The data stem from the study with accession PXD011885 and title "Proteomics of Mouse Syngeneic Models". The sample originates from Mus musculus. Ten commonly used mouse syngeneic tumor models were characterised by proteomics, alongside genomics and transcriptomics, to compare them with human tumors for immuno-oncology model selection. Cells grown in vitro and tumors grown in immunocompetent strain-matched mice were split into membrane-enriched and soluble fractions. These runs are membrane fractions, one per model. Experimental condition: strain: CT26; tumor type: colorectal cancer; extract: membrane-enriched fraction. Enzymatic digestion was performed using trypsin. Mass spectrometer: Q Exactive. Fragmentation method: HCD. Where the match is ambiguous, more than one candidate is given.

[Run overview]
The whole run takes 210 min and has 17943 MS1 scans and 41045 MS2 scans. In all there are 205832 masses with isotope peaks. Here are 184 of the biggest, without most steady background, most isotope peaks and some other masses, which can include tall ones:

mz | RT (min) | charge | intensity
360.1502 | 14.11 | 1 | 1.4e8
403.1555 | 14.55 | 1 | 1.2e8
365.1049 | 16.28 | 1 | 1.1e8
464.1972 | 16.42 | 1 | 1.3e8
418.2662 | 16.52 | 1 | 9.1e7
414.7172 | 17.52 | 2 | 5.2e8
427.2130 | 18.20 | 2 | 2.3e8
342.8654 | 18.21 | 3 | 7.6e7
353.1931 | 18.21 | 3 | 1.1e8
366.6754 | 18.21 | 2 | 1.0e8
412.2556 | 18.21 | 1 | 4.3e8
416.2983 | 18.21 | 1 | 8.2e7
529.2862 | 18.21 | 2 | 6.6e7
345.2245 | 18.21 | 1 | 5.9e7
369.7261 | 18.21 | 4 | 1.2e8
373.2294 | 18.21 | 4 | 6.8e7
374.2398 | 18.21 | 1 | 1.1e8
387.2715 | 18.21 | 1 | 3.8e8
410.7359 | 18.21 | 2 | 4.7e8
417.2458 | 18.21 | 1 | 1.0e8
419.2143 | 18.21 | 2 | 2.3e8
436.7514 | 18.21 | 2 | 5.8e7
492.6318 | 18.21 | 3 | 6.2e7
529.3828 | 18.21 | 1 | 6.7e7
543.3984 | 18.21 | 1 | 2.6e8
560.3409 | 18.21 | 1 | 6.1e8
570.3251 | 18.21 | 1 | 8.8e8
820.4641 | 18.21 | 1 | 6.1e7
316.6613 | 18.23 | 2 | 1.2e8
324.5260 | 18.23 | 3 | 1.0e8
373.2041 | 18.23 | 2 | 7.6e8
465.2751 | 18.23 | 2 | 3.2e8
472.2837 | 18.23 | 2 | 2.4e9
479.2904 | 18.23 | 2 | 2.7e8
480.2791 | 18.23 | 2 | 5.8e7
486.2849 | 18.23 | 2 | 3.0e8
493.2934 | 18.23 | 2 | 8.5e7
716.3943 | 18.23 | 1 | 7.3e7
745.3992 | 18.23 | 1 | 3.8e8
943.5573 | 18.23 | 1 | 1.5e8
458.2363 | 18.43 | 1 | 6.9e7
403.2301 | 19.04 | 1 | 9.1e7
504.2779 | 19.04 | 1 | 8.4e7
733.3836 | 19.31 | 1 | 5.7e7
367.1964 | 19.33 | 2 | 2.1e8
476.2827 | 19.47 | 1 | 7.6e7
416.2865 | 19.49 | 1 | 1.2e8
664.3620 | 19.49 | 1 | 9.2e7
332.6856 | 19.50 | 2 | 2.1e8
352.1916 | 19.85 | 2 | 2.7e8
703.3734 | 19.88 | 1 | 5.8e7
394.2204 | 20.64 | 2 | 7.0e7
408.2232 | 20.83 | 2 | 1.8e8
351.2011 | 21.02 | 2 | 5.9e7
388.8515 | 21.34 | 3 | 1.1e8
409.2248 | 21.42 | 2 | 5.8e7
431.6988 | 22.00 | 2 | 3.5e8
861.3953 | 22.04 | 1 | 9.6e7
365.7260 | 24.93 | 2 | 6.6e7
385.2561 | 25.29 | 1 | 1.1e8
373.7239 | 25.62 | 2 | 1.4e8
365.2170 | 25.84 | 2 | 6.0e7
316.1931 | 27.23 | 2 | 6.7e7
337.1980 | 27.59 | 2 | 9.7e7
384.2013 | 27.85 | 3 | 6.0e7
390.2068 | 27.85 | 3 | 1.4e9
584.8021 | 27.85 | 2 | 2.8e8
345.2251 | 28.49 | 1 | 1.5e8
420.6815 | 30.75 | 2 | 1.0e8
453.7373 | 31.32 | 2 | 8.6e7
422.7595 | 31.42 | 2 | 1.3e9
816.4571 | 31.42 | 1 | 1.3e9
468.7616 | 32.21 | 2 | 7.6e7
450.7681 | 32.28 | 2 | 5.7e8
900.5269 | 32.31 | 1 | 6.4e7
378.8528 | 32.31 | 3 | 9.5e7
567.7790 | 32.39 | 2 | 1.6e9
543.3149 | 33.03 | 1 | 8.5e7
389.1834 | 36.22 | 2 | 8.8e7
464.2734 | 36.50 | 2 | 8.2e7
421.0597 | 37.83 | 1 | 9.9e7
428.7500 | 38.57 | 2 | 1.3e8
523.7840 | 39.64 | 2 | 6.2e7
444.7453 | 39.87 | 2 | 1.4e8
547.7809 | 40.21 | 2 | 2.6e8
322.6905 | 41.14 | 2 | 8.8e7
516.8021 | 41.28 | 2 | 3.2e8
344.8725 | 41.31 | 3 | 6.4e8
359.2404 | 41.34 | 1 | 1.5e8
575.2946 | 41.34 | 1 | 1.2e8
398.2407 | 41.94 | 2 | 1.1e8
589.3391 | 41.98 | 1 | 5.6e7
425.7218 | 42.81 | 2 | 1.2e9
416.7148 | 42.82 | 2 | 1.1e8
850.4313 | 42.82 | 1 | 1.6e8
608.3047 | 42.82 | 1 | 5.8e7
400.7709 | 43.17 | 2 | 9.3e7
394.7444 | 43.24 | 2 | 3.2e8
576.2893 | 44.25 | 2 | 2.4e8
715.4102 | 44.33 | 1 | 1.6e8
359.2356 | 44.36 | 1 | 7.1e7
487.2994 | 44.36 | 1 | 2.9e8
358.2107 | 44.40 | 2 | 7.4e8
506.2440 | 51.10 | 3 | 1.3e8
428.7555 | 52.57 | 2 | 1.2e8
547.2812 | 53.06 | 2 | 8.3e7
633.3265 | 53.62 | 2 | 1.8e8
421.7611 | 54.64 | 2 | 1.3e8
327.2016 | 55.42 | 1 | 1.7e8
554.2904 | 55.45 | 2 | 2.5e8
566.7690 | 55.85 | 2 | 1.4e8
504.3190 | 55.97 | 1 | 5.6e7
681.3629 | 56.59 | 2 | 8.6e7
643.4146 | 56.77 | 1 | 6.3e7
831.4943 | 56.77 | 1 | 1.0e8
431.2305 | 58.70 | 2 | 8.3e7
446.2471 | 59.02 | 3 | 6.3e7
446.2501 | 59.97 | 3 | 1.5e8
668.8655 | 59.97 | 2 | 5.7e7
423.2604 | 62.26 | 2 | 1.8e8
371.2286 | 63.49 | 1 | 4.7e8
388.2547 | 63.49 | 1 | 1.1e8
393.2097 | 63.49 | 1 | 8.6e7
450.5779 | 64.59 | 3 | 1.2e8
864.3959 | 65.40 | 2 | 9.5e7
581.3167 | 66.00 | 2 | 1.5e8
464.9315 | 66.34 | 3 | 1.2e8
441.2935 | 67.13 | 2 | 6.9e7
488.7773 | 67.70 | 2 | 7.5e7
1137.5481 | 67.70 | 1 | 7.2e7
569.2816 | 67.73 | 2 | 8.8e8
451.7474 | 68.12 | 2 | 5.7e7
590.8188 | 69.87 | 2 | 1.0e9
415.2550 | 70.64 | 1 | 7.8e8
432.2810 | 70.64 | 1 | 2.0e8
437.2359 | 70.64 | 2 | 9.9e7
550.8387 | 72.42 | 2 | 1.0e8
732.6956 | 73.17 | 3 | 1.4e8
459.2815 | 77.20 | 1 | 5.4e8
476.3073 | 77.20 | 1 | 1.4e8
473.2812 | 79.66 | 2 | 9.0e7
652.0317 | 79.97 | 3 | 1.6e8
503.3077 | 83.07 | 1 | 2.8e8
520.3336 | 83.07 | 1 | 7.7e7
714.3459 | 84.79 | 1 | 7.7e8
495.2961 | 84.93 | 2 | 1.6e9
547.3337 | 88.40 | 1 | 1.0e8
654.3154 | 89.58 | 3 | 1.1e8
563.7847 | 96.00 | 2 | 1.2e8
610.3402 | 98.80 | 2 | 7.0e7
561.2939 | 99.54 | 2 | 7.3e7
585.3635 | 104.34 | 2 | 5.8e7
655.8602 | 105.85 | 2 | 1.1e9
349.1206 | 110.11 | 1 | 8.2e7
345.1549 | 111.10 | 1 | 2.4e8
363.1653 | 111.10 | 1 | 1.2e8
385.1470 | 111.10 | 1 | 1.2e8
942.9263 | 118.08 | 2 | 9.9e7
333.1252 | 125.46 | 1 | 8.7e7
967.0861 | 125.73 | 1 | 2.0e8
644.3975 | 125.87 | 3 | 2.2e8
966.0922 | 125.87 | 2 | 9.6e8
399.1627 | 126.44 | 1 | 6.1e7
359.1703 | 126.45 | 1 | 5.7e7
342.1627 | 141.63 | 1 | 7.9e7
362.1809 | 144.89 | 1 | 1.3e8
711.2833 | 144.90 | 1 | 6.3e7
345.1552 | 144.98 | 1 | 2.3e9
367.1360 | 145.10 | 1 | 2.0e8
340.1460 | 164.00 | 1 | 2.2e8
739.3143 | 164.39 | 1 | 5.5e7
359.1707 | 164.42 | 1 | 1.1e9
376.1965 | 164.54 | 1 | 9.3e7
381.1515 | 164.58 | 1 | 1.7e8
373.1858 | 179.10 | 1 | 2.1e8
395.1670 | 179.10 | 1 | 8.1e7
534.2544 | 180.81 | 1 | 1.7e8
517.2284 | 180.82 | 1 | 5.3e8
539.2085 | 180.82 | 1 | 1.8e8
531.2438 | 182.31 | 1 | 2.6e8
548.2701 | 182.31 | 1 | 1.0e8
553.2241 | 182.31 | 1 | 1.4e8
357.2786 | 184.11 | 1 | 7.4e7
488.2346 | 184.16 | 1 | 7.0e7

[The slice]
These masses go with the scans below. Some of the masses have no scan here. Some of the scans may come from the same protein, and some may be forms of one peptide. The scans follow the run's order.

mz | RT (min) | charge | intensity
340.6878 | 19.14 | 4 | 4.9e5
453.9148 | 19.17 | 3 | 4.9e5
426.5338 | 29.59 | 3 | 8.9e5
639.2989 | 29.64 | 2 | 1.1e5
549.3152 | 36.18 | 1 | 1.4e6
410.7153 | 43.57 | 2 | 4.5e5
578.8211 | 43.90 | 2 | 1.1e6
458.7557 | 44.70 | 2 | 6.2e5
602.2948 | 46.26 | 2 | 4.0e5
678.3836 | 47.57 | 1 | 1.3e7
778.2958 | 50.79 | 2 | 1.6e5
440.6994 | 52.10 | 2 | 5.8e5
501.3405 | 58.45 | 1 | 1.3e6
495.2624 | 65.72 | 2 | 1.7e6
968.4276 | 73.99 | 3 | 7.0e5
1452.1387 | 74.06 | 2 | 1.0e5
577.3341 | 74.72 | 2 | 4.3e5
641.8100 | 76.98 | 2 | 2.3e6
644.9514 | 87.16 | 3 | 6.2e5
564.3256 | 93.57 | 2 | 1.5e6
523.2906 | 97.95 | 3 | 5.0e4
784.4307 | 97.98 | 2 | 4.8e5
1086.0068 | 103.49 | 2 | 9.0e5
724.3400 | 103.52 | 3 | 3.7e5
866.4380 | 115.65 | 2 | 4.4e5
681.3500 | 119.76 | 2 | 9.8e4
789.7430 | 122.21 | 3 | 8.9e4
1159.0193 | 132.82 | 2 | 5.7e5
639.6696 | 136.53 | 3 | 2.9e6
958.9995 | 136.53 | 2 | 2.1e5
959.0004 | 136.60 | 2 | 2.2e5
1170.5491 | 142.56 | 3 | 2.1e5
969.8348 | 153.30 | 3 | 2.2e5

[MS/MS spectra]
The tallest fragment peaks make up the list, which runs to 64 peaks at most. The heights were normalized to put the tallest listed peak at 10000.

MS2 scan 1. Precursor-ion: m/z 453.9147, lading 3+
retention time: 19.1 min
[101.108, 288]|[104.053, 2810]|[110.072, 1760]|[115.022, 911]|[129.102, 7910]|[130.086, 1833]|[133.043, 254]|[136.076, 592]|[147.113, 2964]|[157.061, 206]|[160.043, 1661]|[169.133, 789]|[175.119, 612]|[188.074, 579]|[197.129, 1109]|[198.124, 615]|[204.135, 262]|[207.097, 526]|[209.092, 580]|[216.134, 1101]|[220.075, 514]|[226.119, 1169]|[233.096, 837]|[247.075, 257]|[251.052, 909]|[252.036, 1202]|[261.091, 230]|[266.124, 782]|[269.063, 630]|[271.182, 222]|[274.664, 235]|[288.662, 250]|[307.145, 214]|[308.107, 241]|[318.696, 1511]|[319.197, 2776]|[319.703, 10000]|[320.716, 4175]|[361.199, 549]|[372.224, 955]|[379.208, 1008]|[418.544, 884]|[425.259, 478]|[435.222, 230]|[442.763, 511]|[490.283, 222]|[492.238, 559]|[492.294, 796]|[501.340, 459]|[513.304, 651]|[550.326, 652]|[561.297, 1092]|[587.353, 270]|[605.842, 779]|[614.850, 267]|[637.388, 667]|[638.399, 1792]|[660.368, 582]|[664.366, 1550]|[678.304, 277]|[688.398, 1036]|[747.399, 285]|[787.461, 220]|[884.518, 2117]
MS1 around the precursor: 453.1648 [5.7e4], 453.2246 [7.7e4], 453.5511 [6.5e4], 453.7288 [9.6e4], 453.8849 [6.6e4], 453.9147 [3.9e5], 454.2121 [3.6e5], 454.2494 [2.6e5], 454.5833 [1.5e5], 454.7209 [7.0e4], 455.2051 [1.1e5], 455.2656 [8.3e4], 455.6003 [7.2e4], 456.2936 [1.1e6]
Explained peaks: 147.113: y1 | 372.224: y3 | 587.353: y5 | 688.398: y6 | 787.461: y7 | 884.518: y8 | 442.763: y8++ | 550.326: y10++ | 614.850: y11++ | 261.091: b2 | 129.102: y1-H2O | 130.086: y1-NH3 | 605.842: y11-H2O++ | 233.096: a2 | 513.304: internal PVTSK | 101.108: imm K | 104.053: imm M
Candidates:
  MESKPVTSKPQK: 99%
Protein: RNA-binding protein 28 (Rbm28, Q8CGC6)

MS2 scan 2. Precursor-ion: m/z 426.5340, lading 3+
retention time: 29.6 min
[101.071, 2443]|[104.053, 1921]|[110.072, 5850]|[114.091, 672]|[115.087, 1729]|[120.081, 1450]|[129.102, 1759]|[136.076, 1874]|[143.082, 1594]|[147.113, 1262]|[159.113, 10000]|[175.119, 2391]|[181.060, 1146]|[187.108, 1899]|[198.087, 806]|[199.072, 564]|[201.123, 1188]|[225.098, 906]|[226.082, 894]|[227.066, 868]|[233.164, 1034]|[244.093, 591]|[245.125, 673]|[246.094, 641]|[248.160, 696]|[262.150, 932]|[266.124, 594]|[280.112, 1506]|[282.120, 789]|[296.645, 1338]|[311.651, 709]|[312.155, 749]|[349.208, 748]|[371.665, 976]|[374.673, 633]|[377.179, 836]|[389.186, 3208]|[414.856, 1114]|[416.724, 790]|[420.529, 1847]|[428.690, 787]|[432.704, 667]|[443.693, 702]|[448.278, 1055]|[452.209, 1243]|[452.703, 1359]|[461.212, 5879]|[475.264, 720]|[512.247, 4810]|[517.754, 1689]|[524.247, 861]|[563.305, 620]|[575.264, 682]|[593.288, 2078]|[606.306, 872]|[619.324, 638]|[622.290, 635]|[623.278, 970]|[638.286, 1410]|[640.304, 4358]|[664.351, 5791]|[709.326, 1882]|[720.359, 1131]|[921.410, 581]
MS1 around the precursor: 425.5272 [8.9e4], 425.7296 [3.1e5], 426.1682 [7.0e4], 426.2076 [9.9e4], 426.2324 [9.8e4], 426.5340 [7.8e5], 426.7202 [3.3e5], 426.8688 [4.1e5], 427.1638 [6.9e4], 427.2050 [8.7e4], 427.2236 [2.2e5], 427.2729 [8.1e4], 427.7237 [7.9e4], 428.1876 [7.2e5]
Explained peaks: 175.119: y1 | 262.150: y2 | 512.247: y4 | 640.304: y5 | 389.186: y6++ | 432.704: y7++ | 921.410: y8 | 461.212: y8++ | 517.754: y9++ | 575.264: y10++ | 244.093: b2 | 638.286: b6 | 245.125: y2-NH3 | 622.290: y5-H2O | 623.278: y5-NH3 | 311.651: y5-H2O++ | 452.209: y8-H2O++ | 452.703: y8-NH3++ | 226.082: b2-H2O | 227.066: b2-NH3 | 374.673: b7-H2O++ | 101.071: a1 | 420.529: precursor-H2O+++ | 225.098: internal SH | 266.124: internal HQ | 282.120: internal GSH | 110.072: imm H | 136.076: imm Y
Candidates:
  QDIGSHQSYSR: 99%
Protein: Hematopoietic progenitor cell antigen CD34 (Cd34, Q64314)

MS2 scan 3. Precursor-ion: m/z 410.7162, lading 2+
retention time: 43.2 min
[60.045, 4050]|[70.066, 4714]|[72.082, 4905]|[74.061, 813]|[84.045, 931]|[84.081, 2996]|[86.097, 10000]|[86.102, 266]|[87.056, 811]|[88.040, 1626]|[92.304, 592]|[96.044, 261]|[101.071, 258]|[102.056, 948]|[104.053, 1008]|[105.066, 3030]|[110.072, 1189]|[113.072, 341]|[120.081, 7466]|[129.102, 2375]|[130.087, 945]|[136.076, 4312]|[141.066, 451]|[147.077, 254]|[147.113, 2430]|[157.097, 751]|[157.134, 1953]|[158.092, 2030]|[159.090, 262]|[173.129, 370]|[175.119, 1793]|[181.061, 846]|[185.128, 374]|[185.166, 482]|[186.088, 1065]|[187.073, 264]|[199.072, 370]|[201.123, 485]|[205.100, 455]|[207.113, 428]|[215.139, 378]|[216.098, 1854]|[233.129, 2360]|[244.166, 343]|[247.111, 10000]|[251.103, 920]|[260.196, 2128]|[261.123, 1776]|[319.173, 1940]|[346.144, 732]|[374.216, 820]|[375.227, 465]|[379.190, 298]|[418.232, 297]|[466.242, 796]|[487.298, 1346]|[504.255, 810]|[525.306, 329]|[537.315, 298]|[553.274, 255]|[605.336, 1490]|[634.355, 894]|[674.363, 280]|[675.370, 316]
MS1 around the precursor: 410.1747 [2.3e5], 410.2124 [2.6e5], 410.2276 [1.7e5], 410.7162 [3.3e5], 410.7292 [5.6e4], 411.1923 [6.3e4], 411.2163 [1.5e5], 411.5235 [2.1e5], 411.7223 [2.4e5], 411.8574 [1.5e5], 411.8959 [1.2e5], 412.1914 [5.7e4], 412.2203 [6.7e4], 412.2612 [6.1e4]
Explained peaks: 147.113: y1 | 260.196: y2 | 375.227: y3 | 605.336: y5 | 216.098: b2 | 129.102: y1-H2O | 130.087: y1-NH3 | 199.072: b2-NH3 | 60.045: a1 | 346.144: internal MVD | 72.082: imm V | 84.045: imm Q-NH3 | 84.081: imm K-NH3 | 86.097: imm L/I | 88.040: imm D | 101.071: imm Q | 104.053: imm M
Candidates:
  SQMVDLK: 85%
Protein: F-box only protein 6 (Fbxo6, Q9QZN4)

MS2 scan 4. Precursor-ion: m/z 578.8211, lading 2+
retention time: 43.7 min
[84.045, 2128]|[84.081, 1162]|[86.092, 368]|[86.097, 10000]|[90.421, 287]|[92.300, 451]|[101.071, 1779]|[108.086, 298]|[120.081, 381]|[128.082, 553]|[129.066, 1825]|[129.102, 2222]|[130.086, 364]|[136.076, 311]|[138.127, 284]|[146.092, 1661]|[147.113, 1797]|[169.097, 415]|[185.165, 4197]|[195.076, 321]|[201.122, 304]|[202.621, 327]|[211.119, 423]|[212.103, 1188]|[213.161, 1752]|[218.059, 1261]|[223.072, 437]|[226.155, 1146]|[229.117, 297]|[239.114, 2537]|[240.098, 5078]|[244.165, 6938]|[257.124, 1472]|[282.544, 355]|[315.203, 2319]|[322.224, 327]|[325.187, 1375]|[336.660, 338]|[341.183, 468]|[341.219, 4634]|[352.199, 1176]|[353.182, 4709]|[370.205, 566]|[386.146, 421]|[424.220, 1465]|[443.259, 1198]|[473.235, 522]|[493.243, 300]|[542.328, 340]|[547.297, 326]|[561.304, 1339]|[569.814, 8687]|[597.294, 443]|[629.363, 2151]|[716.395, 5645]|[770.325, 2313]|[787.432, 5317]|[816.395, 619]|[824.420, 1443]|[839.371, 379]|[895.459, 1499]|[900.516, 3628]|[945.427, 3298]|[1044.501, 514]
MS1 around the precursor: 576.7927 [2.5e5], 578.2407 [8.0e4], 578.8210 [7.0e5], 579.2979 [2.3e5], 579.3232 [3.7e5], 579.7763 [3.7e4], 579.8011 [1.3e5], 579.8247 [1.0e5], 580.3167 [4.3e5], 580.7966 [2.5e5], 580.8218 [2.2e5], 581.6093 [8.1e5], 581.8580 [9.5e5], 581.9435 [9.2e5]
Explained peaks: 147.113: y1 | 244.165: y2 | 315.203: y3 | 443.259: y4 | 542.328: y5 | 629.363: y6 | 716.395: y7 | 787.432: y8 | 900.516: y9 | 257.124: b2 | 370.205: b3 | 129.102: y1-H2O | 130.086: y1-NH3 | 226.155: y2-H2O | 239.114: b2-H2O | 240.098: b2-NH3 | 352.199: b3-H2O | 353.182: b3-NH3 | 424.220: b4-NH3 | 597.294: b6-H2O | 824.420: b8-H2O | 895.459: b9-H2O | 101.071: a1 | 569.814: precursor-H2O++ | 169.097: internal AP | 84.045: imm Q-NH3 | 84.081: imm K-NH3 | 86.097: imm L/I
Candidates:
  QQLASSVQAPK: 99%
Protein: RNA-binding protein 28 (Rbm28, Q8CGC6)

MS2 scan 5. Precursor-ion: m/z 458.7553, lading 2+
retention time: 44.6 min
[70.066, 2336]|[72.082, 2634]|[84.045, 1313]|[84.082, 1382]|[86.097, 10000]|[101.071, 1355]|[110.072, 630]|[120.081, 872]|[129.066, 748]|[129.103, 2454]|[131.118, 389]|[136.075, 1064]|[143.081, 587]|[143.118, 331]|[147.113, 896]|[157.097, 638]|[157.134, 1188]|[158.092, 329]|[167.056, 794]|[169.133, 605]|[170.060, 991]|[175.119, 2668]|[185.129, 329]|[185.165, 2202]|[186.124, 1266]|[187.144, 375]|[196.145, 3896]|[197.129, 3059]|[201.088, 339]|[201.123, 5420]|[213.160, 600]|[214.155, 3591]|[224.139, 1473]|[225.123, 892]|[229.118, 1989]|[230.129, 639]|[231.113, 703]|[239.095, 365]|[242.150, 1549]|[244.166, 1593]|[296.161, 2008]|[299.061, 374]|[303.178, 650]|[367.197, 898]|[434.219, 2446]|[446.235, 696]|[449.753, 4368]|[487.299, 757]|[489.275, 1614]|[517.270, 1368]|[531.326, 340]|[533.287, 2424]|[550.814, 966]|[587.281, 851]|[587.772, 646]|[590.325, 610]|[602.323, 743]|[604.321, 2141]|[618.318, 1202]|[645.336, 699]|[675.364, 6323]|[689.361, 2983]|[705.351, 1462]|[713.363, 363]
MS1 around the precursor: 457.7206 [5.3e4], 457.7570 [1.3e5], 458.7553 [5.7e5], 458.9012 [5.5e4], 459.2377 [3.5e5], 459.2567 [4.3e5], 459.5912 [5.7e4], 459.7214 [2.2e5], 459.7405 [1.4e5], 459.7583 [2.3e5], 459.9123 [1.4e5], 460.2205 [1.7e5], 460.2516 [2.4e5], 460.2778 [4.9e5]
Explained peaks: 175.119: y1 | 303.178: y2 | 434.219: y3 | 533.287: y4 | 604.321: y5 | 675.364: y6 | 242.150: b2 | 158.092: y1-NH3 | 224.139: b2-H2O | 225.123: b2-NH3 | 296.161: b3-NH3 | 367.197: b4-NH3 | 101.071: a1 | 214.155: a2 | 449.753: precursor-H2O++ | 143.081: internal AA | 157.134: internal IA-CO | 185.129: internal IA | 72.082: imm V | 84.045: imm Q-NH3 | 86.097: imm L/I
Candidates:
  QIAAVMQR: 99%
Protein: Aspartate aminotransferase, cytoplasmic (Got1, P05201)

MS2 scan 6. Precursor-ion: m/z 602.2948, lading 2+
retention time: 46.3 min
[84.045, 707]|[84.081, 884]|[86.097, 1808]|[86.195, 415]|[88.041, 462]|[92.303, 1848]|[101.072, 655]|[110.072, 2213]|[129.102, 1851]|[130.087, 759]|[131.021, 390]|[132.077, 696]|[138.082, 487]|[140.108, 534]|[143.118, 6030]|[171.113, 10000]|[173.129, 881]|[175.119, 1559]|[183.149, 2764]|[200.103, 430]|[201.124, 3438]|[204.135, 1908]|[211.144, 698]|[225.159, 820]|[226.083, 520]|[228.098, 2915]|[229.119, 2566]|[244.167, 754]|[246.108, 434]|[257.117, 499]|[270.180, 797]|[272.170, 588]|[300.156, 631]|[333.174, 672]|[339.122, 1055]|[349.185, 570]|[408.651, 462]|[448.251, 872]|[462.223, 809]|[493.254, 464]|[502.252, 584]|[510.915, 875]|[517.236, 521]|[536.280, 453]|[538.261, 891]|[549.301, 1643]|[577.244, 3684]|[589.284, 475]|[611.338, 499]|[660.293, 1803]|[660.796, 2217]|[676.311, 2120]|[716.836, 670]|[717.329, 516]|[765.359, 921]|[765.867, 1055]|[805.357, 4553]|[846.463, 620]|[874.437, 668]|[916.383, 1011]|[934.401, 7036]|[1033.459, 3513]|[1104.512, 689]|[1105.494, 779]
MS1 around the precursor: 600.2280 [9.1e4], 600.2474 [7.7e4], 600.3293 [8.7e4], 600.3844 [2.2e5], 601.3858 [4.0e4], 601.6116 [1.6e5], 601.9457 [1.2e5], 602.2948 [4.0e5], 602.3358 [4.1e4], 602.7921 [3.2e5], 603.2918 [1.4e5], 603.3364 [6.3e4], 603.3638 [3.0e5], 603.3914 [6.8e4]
Explained peaks: 204.135: y2 | 333.174: y3 | 462.223: y4 | 577.244: y5 | 676.311: y6 | 805.357: y7 | 934.401: y8 | 1033.459: y9 | 517.236: y9++ | 1104.512: y10 | 171.113: b2 | 270.180: b3 | 129.102: y1-H2O | 130.087: y1-NH3 | 916.383: y8-H2O | 143.118: a2 | 201.124: internal VE-CO | 229.119: internal VE | 300.156: internal AVE | 84.045: imm E-H2O | 84.081: imm K-NH3 | 88.041: imm D
Candidates:
  VAVEEVDEEGK: 99%
Protein: Prelamin-A/C (Lmna, P48678)

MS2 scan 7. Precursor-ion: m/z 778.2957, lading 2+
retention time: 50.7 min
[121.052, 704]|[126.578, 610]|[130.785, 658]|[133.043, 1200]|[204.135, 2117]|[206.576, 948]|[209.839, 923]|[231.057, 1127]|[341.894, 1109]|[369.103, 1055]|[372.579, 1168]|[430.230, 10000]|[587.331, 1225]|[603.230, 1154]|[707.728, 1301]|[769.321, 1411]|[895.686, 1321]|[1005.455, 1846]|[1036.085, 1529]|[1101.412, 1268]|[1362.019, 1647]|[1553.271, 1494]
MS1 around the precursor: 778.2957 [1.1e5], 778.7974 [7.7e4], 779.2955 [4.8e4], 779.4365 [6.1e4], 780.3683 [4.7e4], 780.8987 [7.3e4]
Explained peaks: 204.135: y2 | 430.230: y4 | 1005.455: y9 | 231.057: b2 | 133.043: imm C(cam)
Candidates:
  DDC[+57.0215]C[+57.0215]FDANQPEGK: 90%
Protein: Disintegrin and metalloproteinase domain-containing protein 10 (Adam10, O35598)

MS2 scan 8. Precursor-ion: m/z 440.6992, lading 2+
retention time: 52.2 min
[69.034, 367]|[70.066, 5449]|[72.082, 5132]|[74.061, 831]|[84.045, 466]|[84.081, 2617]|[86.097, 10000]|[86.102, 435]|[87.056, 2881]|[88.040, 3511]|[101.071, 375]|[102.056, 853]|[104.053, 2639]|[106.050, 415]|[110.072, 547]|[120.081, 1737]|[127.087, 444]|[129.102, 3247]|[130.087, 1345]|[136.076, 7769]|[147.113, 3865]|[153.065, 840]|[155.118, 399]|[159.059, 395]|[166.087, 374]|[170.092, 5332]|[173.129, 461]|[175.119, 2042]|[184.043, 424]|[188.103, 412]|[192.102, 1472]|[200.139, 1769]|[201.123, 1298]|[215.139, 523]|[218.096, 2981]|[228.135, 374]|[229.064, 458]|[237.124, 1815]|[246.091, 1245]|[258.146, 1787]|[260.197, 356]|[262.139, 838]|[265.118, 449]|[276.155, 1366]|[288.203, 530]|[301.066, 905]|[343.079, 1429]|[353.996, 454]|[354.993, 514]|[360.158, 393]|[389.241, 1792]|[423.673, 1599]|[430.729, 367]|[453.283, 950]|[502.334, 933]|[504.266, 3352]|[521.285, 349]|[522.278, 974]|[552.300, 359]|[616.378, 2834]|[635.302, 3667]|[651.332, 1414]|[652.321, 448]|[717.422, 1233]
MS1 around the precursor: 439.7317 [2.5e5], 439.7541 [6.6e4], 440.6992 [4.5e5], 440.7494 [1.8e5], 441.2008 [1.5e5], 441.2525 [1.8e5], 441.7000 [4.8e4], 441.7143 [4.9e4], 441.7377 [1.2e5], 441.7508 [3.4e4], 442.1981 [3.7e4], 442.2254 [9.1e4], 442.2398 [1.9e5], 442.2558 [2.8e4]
Explained peaks: 147.113: y1 | 276.155: y2 | 389.241: y3 | 504.266: y4 | 635.302: y5 | 246.091: b2 | 129.102: y1-H2O | 130.087: y1-NH3 | 258.146: y2-H2O | 229.064: b2-NH3 | 87.056: a1 | 218.096: a2 | 360.158: internal MDI | 84.045: imm E-H2O | 84.081: imm K-NH3 | 86.097: imm L/I | 88.040: imm D | 102.056: imm E | 104.053: imm M
Candidates:
  NMMDIEK: 99%
Protein: Solute carrier family 12 member 4 (Slc12a4, Q9JIS8)

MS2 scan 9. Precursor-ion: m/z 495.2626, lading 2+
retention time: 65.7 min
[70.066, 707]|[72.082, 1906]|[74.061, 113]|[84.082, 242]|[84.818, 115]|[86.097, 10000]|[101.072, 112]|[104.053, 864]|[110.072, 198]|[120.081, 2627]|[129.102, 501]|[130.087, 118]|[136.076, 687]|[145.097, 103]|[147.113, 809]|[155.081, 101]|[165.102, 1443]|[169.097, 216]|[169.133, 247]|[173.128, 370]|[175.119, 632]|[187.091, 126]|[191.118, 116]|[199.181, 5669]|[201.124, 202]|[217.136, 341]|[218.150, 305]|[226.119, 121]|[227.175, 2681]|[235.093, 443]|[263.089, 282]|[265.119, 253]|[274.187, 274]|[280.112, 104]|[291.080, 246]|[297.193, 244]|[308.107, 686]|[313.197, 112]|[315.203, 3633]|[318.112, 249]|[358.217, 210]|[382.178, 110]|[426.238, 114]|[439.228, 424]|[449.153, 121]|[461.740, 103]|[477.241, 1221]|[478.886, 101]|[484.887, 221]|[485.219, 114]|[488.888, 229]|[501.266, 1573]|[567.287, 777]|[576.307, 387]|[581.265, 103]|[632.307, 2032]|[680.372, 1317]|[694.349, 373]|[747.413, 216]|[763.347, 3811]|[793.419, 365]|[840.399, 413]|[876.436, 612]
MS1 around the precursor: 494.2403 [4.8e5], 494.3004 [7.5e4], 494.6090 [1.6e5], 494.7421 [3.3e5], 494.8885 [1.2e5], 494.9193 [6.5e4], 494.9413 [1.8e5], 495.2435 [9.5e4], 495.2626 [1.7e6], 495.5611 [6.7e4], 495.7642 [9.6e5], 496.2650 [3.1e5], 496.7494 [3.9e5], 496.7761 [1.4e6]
Explained peaks: 147.113: y1 | 218.150: y2 | 315.203: y3 | 501.266: y5 | 632.307: y6 | 763.347: y7 | 382.178: y7++ | 876.436: y8 | 227.175: b2 | 358.217: b3 | 129.102: y1-H2O | 130.087: y1-NH3 | 201.124: y2-NH3 | 297.193: y3-H2O | 426.238: y4-H2O | 199.181: a2 | 169.097: internal PA | 235.093: internal MM-CO | 263.089: internal MM | 318.112: internal MGE | 449.153: internal MMGE | 70.066: imm P | 84.082: imm K-NH3 | 86.097: imm L/I | 104.053: imm M
Candidates:
  LLMMGEPAK: 99%
Protein: Death domain-containing membrane protein NRADD (Nradd, Q8CJ26)

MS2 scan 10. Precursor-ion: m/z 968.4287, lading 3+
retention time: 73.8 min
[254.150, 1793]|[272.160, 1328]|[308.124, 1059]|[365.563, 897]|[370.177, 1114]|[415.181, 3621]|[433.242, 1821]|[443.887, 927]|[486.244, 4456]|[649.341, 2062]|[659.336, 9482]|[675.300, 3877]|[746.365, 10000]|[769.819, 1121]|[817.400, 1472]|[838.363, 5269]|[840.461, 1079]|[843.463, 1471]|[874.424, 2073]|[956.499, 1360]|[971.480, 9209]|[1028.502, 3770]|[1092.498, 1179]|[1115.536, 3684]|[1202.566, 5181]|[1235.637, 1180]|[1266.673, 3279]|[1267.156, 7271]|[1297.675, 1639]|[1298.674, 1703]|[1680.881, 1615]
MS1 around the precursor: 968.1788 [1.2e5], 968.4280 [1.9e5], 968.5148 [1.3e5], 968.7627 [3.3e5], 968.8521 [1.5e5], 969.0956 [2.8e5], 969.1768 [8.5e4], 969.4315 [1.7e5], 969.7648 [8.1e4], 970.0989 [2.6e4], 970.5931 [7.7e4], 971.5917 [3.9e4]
Explained peaks: 433.242: y4 | 659.336: y6 | 746.365: y7 | 817.400: y8 | 874.424: y9 | 971.480: y10 | 486.244: y10++ | 1028.502: y11 | 1115.536: y12 | 1202.566: y13 | 415.181: b4 | 675.300: b6 | 838.363: b7 | 272.160: a3 | 308.124: internal GYS
Candidates:
  LGEDPYYTENGGGQGYSSGPGASPETQGK: 90%
Protein: Hematopoietic progenitor cell antigen CD34 (Cd34, Q64314)

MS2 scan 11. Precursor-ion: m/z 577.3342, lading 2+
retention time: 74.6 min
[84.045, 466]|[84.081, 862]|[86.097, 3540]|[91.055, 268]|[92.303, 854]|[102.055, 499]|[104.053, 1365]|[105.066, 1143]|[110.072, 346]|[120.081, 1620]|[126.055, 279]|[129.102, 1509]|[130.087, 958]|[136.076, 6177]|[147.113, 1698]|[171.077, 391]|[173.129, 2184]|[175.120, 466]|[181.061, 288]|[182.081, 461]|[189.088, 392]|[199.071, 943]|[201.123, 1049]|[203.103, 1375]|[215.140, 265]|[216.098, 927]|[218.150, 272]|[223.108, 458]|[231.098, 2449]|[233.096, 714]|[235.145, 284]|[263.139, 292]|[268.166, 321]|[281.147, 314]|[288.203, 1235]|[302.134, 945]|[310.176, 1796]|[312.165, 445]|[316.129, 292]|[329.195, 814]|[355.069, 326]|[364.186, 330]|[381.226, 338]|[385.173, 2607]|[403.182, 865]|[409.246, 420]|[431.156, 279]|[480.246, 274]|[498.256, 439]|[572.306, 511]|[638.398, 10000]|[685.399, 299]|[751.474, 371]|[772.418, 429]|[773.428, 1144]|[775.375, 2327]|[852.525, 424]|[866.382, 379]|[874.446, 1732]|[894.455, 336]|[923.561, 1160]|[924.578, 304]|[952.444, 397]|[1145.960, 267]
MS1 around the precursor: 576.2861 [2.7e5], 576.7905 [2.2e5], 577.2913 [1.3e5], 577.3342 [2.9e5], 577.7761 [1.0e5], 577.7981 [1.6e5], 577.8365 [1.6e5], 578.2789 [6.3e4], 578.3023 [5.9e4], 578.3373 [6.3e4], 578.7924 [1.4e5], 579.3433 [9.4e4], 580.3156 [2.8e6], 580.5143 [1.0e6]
Explained peaks: 175.120: y1 | 329.195: y3 | 638.398: y6 | 751.474: y7 | 852.525: y8 | 923.561: y9 | 231.098: b2 | 302.134: b3 | 403.182: b4 | 312.165: y3-NH3 | 385.173: b4-H2O | 498.256: b5-H2O | 203.103: a2 | 84.045: imm E-H2O | 86.097: imm L/I | 102.055: imm E
Candidates:
  TEATIPLVPGR: 99%
Protein: NEDD4 family-interacting protein 1 (Ndfip1, Q8R0W6)

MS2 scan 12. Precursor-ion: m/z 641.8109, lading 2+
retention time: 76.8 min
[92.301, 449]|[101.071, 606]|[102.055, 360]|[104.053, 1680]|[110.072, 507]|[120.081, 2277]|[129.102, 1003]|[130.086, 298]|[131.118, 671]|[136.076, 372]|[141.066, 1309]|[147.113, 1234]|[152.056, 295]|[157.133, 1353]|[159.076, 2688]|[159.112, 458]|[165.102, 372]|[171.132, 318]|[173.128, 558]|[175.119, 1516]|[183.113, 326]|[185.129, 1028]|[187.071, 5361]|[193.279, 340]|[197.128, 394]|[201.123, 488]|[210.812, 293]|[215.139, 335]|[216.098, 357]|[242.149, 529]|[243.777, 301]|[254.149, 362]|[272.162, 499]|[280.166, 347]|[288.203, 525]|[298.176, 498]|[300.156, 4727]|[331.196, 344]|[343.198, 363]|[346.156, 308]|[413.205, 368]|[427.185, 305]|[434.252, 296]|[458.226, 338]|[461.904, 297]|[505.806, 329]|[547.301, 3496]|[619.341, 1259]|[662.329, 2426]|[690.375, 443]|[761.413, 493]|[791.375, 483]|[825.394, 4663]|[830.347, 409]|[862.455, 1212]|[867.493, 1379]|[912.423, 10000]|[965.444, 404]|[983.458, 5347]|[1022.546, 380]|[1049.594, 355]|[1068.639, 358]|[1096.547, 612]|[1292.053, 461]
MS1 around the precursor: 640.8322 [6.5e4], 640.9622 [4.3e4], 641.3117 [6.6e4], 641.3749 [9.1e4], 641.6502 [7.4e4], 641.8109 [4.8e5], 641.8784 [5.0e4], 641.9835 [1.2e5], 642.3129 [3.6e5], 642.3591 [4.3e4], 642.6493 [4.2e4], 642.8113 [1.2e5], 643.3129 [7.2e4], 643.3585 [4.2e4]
Explained peaks: 175.119: y1 | 288.203: y2 | 547.301: y4 | 662.329: y5 | 825.394: y6 | 413.205: y6++ | 912.423: y7 | 983.458: y8 | 1096.547: y9 | 187.071: b2 | 300.156: b3 | 458.226: b5 | 965.444: y8-H2O | 159.076: a2 | 272.162: a3 | 157.133: internal LA-CO | 185.129: internal LA | 242.149: internal QL | 101.071: imm Q | 102.055: imm E | 104.053: imm M | 136.076: imm Y
Candidates:
  GELASYDMQLR: 99%
Protein: Isocitrate dehydrogenase [NAD] subunit, mitochondrial (Idh3b, Q91VA7)

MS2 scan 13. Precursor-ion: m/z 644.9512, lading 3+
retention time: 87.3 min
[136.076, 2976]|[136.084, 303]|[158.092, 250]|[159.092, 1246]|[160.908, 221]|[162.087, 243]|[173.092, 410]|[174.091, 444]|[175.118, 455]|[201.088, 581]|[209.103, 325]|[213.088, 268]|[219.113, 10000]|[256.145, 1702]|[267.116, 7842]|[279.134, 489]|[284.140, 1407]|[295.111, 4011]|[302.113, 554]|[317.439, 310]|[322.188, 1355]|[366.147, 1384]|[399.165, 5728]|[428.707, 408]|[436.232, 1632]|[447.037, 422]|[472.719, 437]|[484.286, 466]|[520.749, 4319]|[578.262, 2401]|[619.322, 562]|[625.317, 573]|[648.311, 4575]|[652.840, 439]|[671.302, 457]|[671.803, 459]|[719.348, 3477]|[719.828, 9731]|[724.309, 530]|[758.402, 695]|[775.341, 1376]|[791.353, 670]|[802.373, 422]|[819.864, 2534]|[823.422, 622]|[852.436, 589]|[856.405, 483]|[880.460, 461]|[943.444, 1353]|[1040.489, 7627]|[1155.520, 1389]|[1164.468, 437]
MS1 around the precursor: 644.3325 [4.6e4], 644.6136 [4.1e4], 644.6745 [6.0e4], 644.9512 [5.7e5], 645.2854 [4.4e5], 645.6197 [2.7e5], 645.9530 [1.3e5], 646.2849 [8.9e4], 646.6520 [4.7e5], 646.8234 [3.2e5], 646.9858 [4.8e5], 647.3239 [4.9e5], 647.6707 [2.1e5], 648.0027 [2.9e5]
Explained peaks: 175.118: y1 | 322.188: y2 | 436.232: y3 | 648.311: y5 | 719.348: y6 | 856.405: y7 | 428.707: y7++ | 943.444: y8 | 1040.489: y9 | 520.749: y9++ | 1155.520: y10 | 578.262: y10++ | 671.302: y11++ | 719.828: y12++ | 819.864: y14++ | 295.111: b2 | 366.147: b3 | 158.092: y1-NH3 | 775.341: y13-H2O++ | 267.116: a2 | 173.092: internal AE-CO | 201.088: internal AE | 209.103: internal HA | 213.088: internal DP | 256.145: internal PW-CO | 284.140: internal PW | 302.113: internal WD | 399.165: internal PWD | 136.076: imm Y | 159.092: imm W | 671.803: y11++ 13C
Candidates:
  YMAEPWDPSHAPDNFR: 99%
Protein: Solute carrier family 12 member 4 (Slc12a4, Q9JIS8)

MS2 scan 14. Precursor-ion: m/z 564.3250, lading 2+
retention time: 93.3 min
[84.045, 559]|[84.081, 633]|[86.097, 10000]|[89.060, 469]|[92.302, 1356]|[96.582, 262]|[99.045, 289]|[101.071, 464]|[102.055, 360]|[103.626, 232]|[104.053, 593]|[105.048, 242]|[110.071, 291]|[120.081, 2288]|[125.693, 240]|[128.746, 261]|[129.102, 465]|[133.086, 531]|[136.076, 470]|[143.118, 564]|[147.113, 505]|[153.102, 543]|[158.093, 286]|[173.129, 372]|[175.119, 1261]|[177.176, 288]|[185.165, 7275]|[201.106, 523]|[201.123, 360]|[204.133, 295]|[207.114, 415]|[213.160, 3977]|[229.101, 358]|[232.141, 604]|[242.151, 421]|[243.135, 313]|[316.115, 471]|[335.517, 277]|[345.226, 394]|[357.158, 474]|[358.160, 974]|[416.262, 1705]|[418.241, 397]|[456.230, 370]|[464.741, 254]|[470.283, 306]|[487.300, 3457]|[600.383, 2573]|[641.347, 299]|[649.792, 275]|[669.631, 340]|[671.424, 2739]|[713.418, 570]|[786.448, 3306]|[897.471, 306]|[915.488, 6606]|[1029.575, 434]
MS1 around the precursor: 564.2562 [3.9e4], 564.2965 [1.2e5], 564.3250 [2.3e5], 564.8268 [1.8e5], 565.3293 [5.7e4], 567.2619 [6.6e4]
Explained peaks: 175.119: y1 | 232.141: y2 | 345.226: y3 | 416.262: y4 | 487.300: y5 | 600.383: y6 | 671.424: y7 | 786.448: y8 | 915.488: y9 | 213.160: b2 | 641.347: b6 | 158.093: y1-NH3 | 185.165: a2 | 242.151: internal AIG | 243.135: internal LE | 316.115: internal EDA | 358.160: internal LED | 84.045: imm E-H2O | 86.097: imm L/I | 102.055: imm E
Candidates:
  VLEDALAAIGR: 99%
Protein: Death domain-containing membrane protein NRADD (Nradd, Q8CJ26)

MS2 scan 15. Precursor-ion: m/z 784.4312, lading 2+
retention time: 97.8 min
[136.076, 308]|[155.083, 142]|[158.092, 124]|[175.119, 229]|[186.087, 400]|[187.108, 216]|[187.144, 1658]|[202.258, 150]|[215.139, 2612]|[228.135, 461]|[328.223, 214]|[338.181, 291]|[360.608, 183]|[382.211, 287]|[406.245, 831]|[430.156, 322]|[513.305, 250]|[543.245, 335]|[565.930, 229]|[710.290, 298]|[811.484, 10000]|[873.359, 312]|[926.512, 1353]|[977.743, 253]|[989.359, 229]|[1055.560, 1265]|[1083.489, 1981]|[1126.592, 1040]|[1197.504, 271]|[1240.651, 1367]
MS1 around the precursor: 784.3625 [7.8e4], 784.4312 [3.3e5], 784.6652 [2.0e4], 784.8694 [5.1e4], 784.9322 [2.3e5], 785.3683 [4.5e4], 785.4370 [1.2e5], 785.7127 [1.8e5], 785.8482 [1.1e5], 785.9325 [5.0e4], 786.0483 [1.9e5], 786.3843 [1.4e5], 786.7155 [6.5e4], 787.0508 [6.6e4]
Explained peaks: 175.119: y1 | 811.484: y7 | 406.245: y7++ | 926.512: y8 | 1055.560: y9 | 1126.592: y10 | 215.139: b2 | 328.223: b3 | 513.305: b5 | 158.092: y1-NH3 | 187.144: a2 | 186.087: internal NA | 228.135: internal IN | 430.156: internal NAED
Candidates:
  TLINAEDPPMIVVR: 99%
Protein: Ras GTPase-activating-like protein IQGAP1 (Iqgap1, Q9JKF1)

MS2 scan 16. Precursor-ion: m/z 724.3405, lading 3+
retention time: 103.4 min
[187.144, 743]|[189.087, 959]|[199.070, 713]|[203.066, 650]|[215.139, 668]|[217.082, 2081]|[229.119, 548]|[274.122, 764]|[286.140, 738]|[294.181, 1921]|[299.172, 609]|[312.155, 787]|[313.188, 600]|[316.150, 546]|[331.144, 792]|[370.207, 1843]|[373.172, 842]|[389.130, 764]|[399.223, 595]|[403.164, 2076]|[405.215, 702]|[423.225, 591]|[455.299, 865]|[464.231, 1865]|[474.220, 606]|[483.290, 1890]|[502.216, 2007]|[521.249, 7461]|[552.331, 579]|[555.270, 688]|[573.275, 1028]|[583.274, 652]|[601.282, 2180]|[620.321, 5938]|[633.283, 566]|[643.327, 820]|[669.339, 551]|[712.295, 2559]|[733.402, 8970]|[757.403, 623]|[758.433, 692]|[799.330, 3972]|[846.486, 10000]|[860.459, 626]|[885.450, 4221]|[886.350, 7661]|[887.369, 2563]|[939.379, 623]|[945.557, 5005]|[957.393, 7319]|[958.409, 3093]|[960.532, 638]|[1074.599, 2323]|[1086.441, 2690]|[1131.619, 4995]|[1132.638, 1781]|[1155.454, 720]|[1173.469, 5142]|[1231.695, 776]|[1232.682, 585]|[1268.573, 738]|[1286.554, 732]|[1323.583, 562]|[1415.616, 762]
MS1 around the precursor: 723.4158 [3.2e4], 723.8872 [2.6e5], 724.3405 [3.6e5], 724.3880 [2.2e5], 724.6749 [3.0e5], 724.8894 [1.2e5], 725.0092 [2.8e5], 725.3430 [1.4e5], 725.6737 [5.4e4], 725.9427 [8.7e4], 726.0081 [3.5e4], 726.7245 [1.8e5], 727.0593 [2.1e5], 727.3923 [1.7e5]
Explained peaks: 294.181: y2 | 423.225: y3 | 712.295: y5 | 799.330: y6 | 886.350: y7 | 957.393: y8 | 1086.441: y9 | 1173.469: y10 | 1286.554: y11 | 1415.616: y12 | 313.188: b3 | 370.207: b4 | 483.290: b5 | 643.327: b6 | 885.450: b8 | 405.215: y3-H2O | 939.379: y8-H2O | 1155.454: y10-H2O | 455.299: a5 | 299.172: internal QGI | 331.144: internal GIC[+57.0215] | 403.164: internal C[+57.0215]LE
Candidates:
  LAQGIC[+57.0215]LELSEASSC[+57.0215]EEFK: 99%
Protein: Hematopoietic progenitor cell antigen CD34 (Cd34, Q64314)
Probable co-eluting peptide: SDIGEVILVGGMTR/2 at m/z 723.89, with 203.066: b2 | 316.150: b3 | 373.172: b4 | 464.231: y4 | 502.216: b5 | 521.249: y5 | 601.282: b6 | 620.321: y6 | 733.402: y7 | 846.486: y8 | 945.557: y9 | 1074.599: y10 | 1131.619: y11

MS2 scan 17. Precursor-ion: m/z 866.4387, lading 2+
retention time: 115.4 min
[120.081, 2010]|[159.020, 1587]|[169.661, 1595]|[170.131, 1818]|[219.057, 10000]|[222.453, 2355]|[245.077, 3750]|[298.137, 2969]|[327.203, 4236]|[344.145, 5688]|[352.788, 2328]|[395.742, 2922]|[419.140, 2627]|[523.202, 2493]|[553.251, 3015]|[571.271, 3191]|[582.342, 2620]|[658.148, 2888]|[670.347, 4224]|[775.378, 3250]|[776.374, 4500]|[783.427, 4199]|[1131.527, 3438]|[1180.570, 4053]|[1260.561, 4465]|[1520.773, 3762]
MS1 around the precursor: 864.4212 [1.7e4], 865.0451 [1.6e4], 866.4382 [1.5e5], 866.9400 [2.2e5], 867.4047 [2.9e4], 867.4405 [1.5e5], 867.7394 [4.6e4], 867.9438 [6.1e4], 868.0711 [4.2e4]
Explained peaks: 775.378: y8 | 245.077: b2 | 344.145: b3 | 571.271: b5 | 670.347: b6 | 783.427: b7 | 553.251: b5-H2O | 298.137: internal PAE | 327.203: internal VVQ
Candidates:
  EDVVQVLSSPAESSSVV: 90%
Protein: Death domain-containing membrane protein NRADD (Nradd, Q8CJ26)

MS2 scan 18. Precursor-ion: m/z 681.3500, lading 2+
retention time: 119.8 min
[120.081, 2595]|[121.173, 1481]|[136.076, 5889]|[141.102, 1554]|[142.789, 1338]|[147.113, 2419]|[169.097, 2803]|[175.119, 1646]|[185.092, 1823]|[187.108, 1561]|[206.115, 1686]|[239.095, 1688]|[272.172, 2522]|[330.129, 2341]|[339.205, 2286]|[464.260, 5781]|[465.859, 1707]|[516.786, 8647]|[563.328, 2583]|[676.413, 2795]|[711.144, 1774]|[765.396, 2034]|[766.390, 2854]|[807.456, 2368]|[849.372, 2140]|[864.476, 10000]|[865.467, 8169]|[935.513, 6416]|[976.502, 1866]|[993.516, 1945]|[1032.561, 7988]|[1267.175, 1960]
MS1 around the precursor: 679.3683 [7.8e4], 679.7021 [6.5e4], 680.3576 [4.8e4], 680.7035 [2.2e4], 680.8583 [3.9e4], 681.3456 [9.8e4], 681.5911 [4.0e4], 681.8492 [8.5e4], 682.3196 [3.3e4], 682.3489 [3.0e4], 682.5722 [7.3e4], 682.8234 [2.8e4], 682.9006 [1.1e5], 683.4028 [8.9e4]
Explained peaks: 175.119: y1 | 464.260: y4 | 563.328: y5 | 676.413: y6 | 807.456: y7 | 864.476: y8 | 935.513: y9 | 1032.561: y10 | 516.786: y10++ | 330.129: b3 | 187.108: a2 | 141.102: internal PA-CO | 169.097: internal PA | 120.081: imm F
Candidates:
  VDDPAGMLVAAFR: 99%
Protein: a variant or close relative of Tapasin (Tapbp, Q9R233)

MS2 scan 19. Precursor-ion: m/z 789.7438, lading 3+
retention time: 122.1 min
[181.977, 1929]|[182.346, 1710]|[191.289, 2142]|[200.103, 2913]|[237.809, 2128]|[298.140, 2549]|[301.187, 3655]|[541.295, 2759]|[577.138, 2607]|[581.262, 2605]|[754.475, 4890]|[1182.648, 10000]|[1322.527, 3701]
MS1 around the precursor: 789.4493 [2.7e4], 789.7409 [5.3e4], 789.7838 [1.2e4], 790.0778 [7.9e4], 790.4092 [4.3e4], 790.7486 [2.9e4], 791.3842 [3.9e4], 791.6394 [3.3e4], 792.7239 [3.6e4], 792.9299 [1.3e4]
Explained peaks: 301.187: y3 | 754.475: y7 | 1182.648: y11 | 200.103: b2 | 541.295: b5 | 298.140: internal EPA
Candidates:
  AQVEIITDGEEPAEMIQVLGPK: 60%
Protein: Macrophage-capping protein (Capg, Q99LB4), if the peptide is right

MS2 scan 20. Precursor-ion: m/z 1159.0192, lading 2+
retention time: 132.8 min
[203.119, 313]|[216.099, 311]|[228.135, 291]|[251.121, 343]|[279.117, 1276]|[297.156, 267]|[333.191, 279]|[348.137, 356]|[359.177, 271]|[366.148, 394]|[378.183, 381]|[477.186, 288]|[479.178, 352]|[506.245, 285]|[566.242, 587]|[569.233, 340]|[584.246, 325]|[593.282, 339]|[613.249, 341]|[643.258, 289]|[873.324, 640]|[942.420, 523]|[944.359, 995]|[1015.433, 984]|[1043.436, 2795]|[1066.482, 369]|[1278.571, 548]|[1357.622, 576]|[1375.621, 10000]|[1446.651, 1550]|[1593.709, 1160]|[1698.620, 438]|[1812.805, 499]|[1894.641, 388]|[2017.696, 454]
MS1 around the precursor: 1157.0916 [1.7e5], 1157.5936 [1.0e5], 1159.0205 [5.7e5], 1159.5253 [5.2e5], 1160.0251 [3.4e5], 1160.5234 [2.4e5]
Explained peaks: 333.191: y2 | 1066.482: y9 | 1278.571: y11 | 1375.621: y12 | 1446.651: y13 | 1593.709: y14 | 279.117: b2 | 378.183: b3 | 506.245: b4 | 593.282: b5 | 942.420: b8 | 1357.622: y12-H2O | 251.121: a2 | 216.099: internal QS | 228.135: internal VQ | 348.137: internal SMF-H2O | 359.177: internal MVQ | 366.148: internal SMF | 613.249: internal PPDTSD
Candidates:
  FMVQSMFAPPDTSDMEAVWK: 99%
Protein: Vesicle-associated membrane protein-associated protein B (Vapb, Q9QY76)

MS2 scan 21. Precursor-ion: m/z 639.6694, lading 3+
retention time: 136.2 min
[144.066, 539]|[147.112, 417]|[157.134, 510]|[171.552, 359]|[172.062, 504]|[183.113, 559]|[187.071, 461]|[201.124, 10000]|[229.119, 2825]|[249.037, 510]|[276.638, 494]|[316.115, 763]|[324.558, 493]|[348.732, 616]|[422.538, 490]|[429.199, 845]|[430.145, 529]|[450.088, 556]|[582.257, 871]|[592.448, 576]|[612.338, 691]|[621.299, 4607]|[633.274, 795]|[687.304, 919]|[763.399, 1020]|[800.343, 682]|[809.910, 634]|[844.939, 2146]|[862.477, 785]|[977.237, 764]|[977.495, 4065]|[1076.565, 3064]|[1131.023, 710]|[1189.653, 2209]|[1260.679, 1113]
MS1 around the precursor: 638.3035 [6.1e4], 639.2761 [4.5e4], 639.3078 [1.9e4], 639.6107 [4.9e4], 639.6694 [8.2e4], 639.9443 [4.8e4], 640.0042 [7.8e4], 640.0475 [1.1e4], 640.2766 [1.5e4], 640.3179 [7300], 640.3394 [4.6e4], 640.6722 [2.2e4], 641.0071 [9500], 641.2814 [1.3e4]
Explained peaks: 147.112: y1 | 763.399: y6 | 862.477: y7 | 977.495: y8 | 1076.565: y9 | 1189.653: y10 | 1260.679: y11 | 844.939: y15++ | 229.119: b2 | 201.124: a2 | 187.071: internal AD | 316.115: internal ADE | 429.199: internal LADE
Candidates:
  DLADELALVDVMEDKLK: 99%
Protein: L-lactate dehydrogenase A chain (Ldha, P06151)

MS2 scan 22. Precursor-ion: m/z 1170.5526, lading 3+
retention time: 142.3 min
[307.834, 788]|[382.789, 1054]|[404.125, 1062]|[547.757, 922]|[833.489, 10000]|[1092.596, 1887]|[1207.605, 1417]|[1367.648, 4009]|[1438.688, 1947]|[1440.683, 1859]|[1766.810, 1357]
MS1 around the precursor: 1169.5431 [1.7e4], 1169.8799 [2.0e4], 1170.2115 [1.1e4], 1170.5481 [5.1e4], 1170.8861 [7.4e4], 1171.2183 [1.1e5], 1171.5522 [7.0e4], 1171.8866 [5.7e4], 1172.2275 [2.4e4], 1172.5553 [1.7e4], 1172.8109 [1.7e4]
Explained peaks: 833.489: y7 | 1092.596: y9 | 1207.605: y10 | 1367.648: y11 | 1438.688: y12 | 404.125: internal C[+57.0215]DQ
Candidates:
  GWQELAGHLGYQAEAVETMAC[+57.0215]DQMPAYTLLR: 60%
Protein: Death domain-containing membrane protein NRADD (Nradd, Q8CJ26), if the peptide is right

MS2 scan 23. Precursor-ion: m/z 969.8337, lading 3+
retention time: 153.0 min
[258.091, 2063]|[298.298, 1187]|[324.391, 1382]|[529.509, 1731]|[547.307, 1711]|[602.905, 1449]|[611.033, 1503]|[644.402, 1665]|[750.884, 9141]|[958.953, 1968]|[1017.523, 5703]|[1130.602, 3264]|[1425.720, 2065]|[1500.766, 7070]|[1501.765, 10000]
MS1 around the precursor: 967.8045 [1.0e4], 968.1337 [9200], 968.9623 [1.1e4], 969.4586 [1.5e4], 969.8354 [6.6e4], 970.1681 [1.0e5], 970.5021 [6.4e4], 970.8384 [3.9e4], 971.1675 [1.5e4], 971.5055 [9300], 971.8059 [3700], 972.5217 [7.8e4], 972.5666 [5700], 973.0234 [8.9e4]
Explained peaks: 547.307: y5 | 1017.523: y10 | 1130.602: y11 | 1500.766: y14 | 750.884: y14++ | 1425.720: y26++ | 258.091: internal PC[+57.0215] | 1501.765: y14 13C
Candidates:
  GLYGINEDVFLSVPC[+57.0215]ILGQN[+0.9840]GISDVVK: 55%
Protein: L-lactate dehydrogenase A chain (Ldha, P06151), if the peptide is right

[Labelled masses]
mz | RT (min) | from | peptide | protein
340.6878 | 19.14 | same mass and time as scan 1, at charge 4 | MESKPVTSKPQK | Rbm28
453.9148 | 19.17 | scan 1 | MESKPVTSKPQK | Rbm28
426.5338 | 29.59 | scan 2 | QDIGSHQSYSR | Cd34
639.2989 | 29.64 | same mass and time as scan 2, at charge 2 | QDIGSHQSYSR | Cd34
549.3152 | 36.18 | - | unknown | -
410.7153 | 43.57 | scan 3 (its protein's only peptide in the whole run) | SQMVDLK | Fbxo6 (rests on one peptide)
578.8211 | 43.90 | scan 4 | QQLASSVQAPK | Rbm28
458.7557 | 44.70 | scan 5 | QIAAVMQR | Got1
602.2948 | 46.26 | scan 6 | VAVEEVDEEGK | Lmna
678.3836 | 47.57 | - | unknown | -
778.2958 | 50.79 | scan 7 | DDC[+57.0215]C[+57.0215]FDANQPEGK | Adam10
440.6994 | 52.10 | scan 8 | NMMDIEK | Slc12a4
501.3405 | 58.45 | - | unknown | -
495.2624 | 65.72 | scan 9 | LLMMGEPAK | Nradd
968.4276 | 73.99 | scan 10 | LGEDPYYTENGGGQGYSSGPGASPETQGK | Cd34
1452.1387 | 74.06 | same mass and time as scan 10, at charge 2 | LGEDPYYTENGGGQGYSSGPGASPETQGK | Cd34
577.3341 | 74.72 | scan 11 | TEATIPLVPGR | Ndfip1
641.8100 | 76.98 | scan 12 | GELASYDMQLR | Idh3b
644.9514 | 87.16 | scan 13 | YMAEPWDPSHAPDNFR | Slc12a4
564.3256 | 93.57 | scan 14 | VLEDALAAIGR | Nradd
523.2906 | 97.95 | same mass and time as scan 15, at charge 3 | TLINAEDPPMIVVR | Iqgap1
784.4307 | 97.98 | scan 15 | TLINAEDPPMIVVR | Iqgap1
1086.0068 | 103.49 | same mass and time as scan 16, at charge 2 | LAQGIC[+57.0215]LELSEASSC[+57.0215]EEFK | Cd34
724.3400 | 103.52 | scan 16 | LAQGIC[+57.0215]LELSEASSC[+57.0215]EEFK | Cd34
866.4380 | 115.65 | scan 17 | EDVVQVLSSPAESSSVV | Nradd
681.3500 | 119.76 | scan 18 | VDDPAGMLVAAFR | a variant or close relative of Tapbp
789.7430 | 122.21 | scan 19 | AQVEIITDGEEPAEMIQVLGPK (uncertain) | Capg, if the peptide is right
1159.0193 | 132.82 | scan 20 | FMVQSMFAPPDTSDMEAVWK | Vapb
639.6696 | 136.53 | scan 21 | DLADELALVDVMEDKLK | Ldha
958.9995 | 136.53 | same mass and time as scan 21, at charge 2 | DLADELALVDVMEDKLK | Ldha
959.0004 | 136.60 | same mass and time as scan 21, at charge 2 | DLADELALVDVMEDKLK | Ldha
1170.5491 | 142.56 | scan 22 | GWQELAGHLGYQAEAVETMAC[+57.0215]DQMPAYTLLR (uncertain) | Nradd, if the peptide is right
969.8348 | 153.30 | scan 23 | GLYGINEDVFLSVPC[+57.0215]ILGQN[+0.9840]GISDVVK (uncertain) | Ldha, if the peptide is right

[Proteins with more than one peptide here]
- Scans 1 and 4: 2 peptides of RNA-binding protein 28 (Rbm28, Q8CGC6). These scans cover residues 589-600 and 699-709 of its 750 residues.
- Scans 2, 10 and 16: 3 peptides of Hematopoietic progenitor cell antigen CD34 (Cd34, Q64314). These scans cover residues 182-200, 275-285 and 321-349 of its 382 residues.
- Scans 8 and 13: 2 peptides of Solute carrier family 12 member 4 (Slc12a4, Q9JIS8). These scans cover residues 751-757 and 989-1004 of its 1085 residues.
- Scans 9, 14 and 17: 3 peptides of Death domain-containing membrane protein NRADD (Nradd, Q8CJ26). These scans cover residues 148-156 and 201-228 of its 228 residues. Scan 22 may belong here too.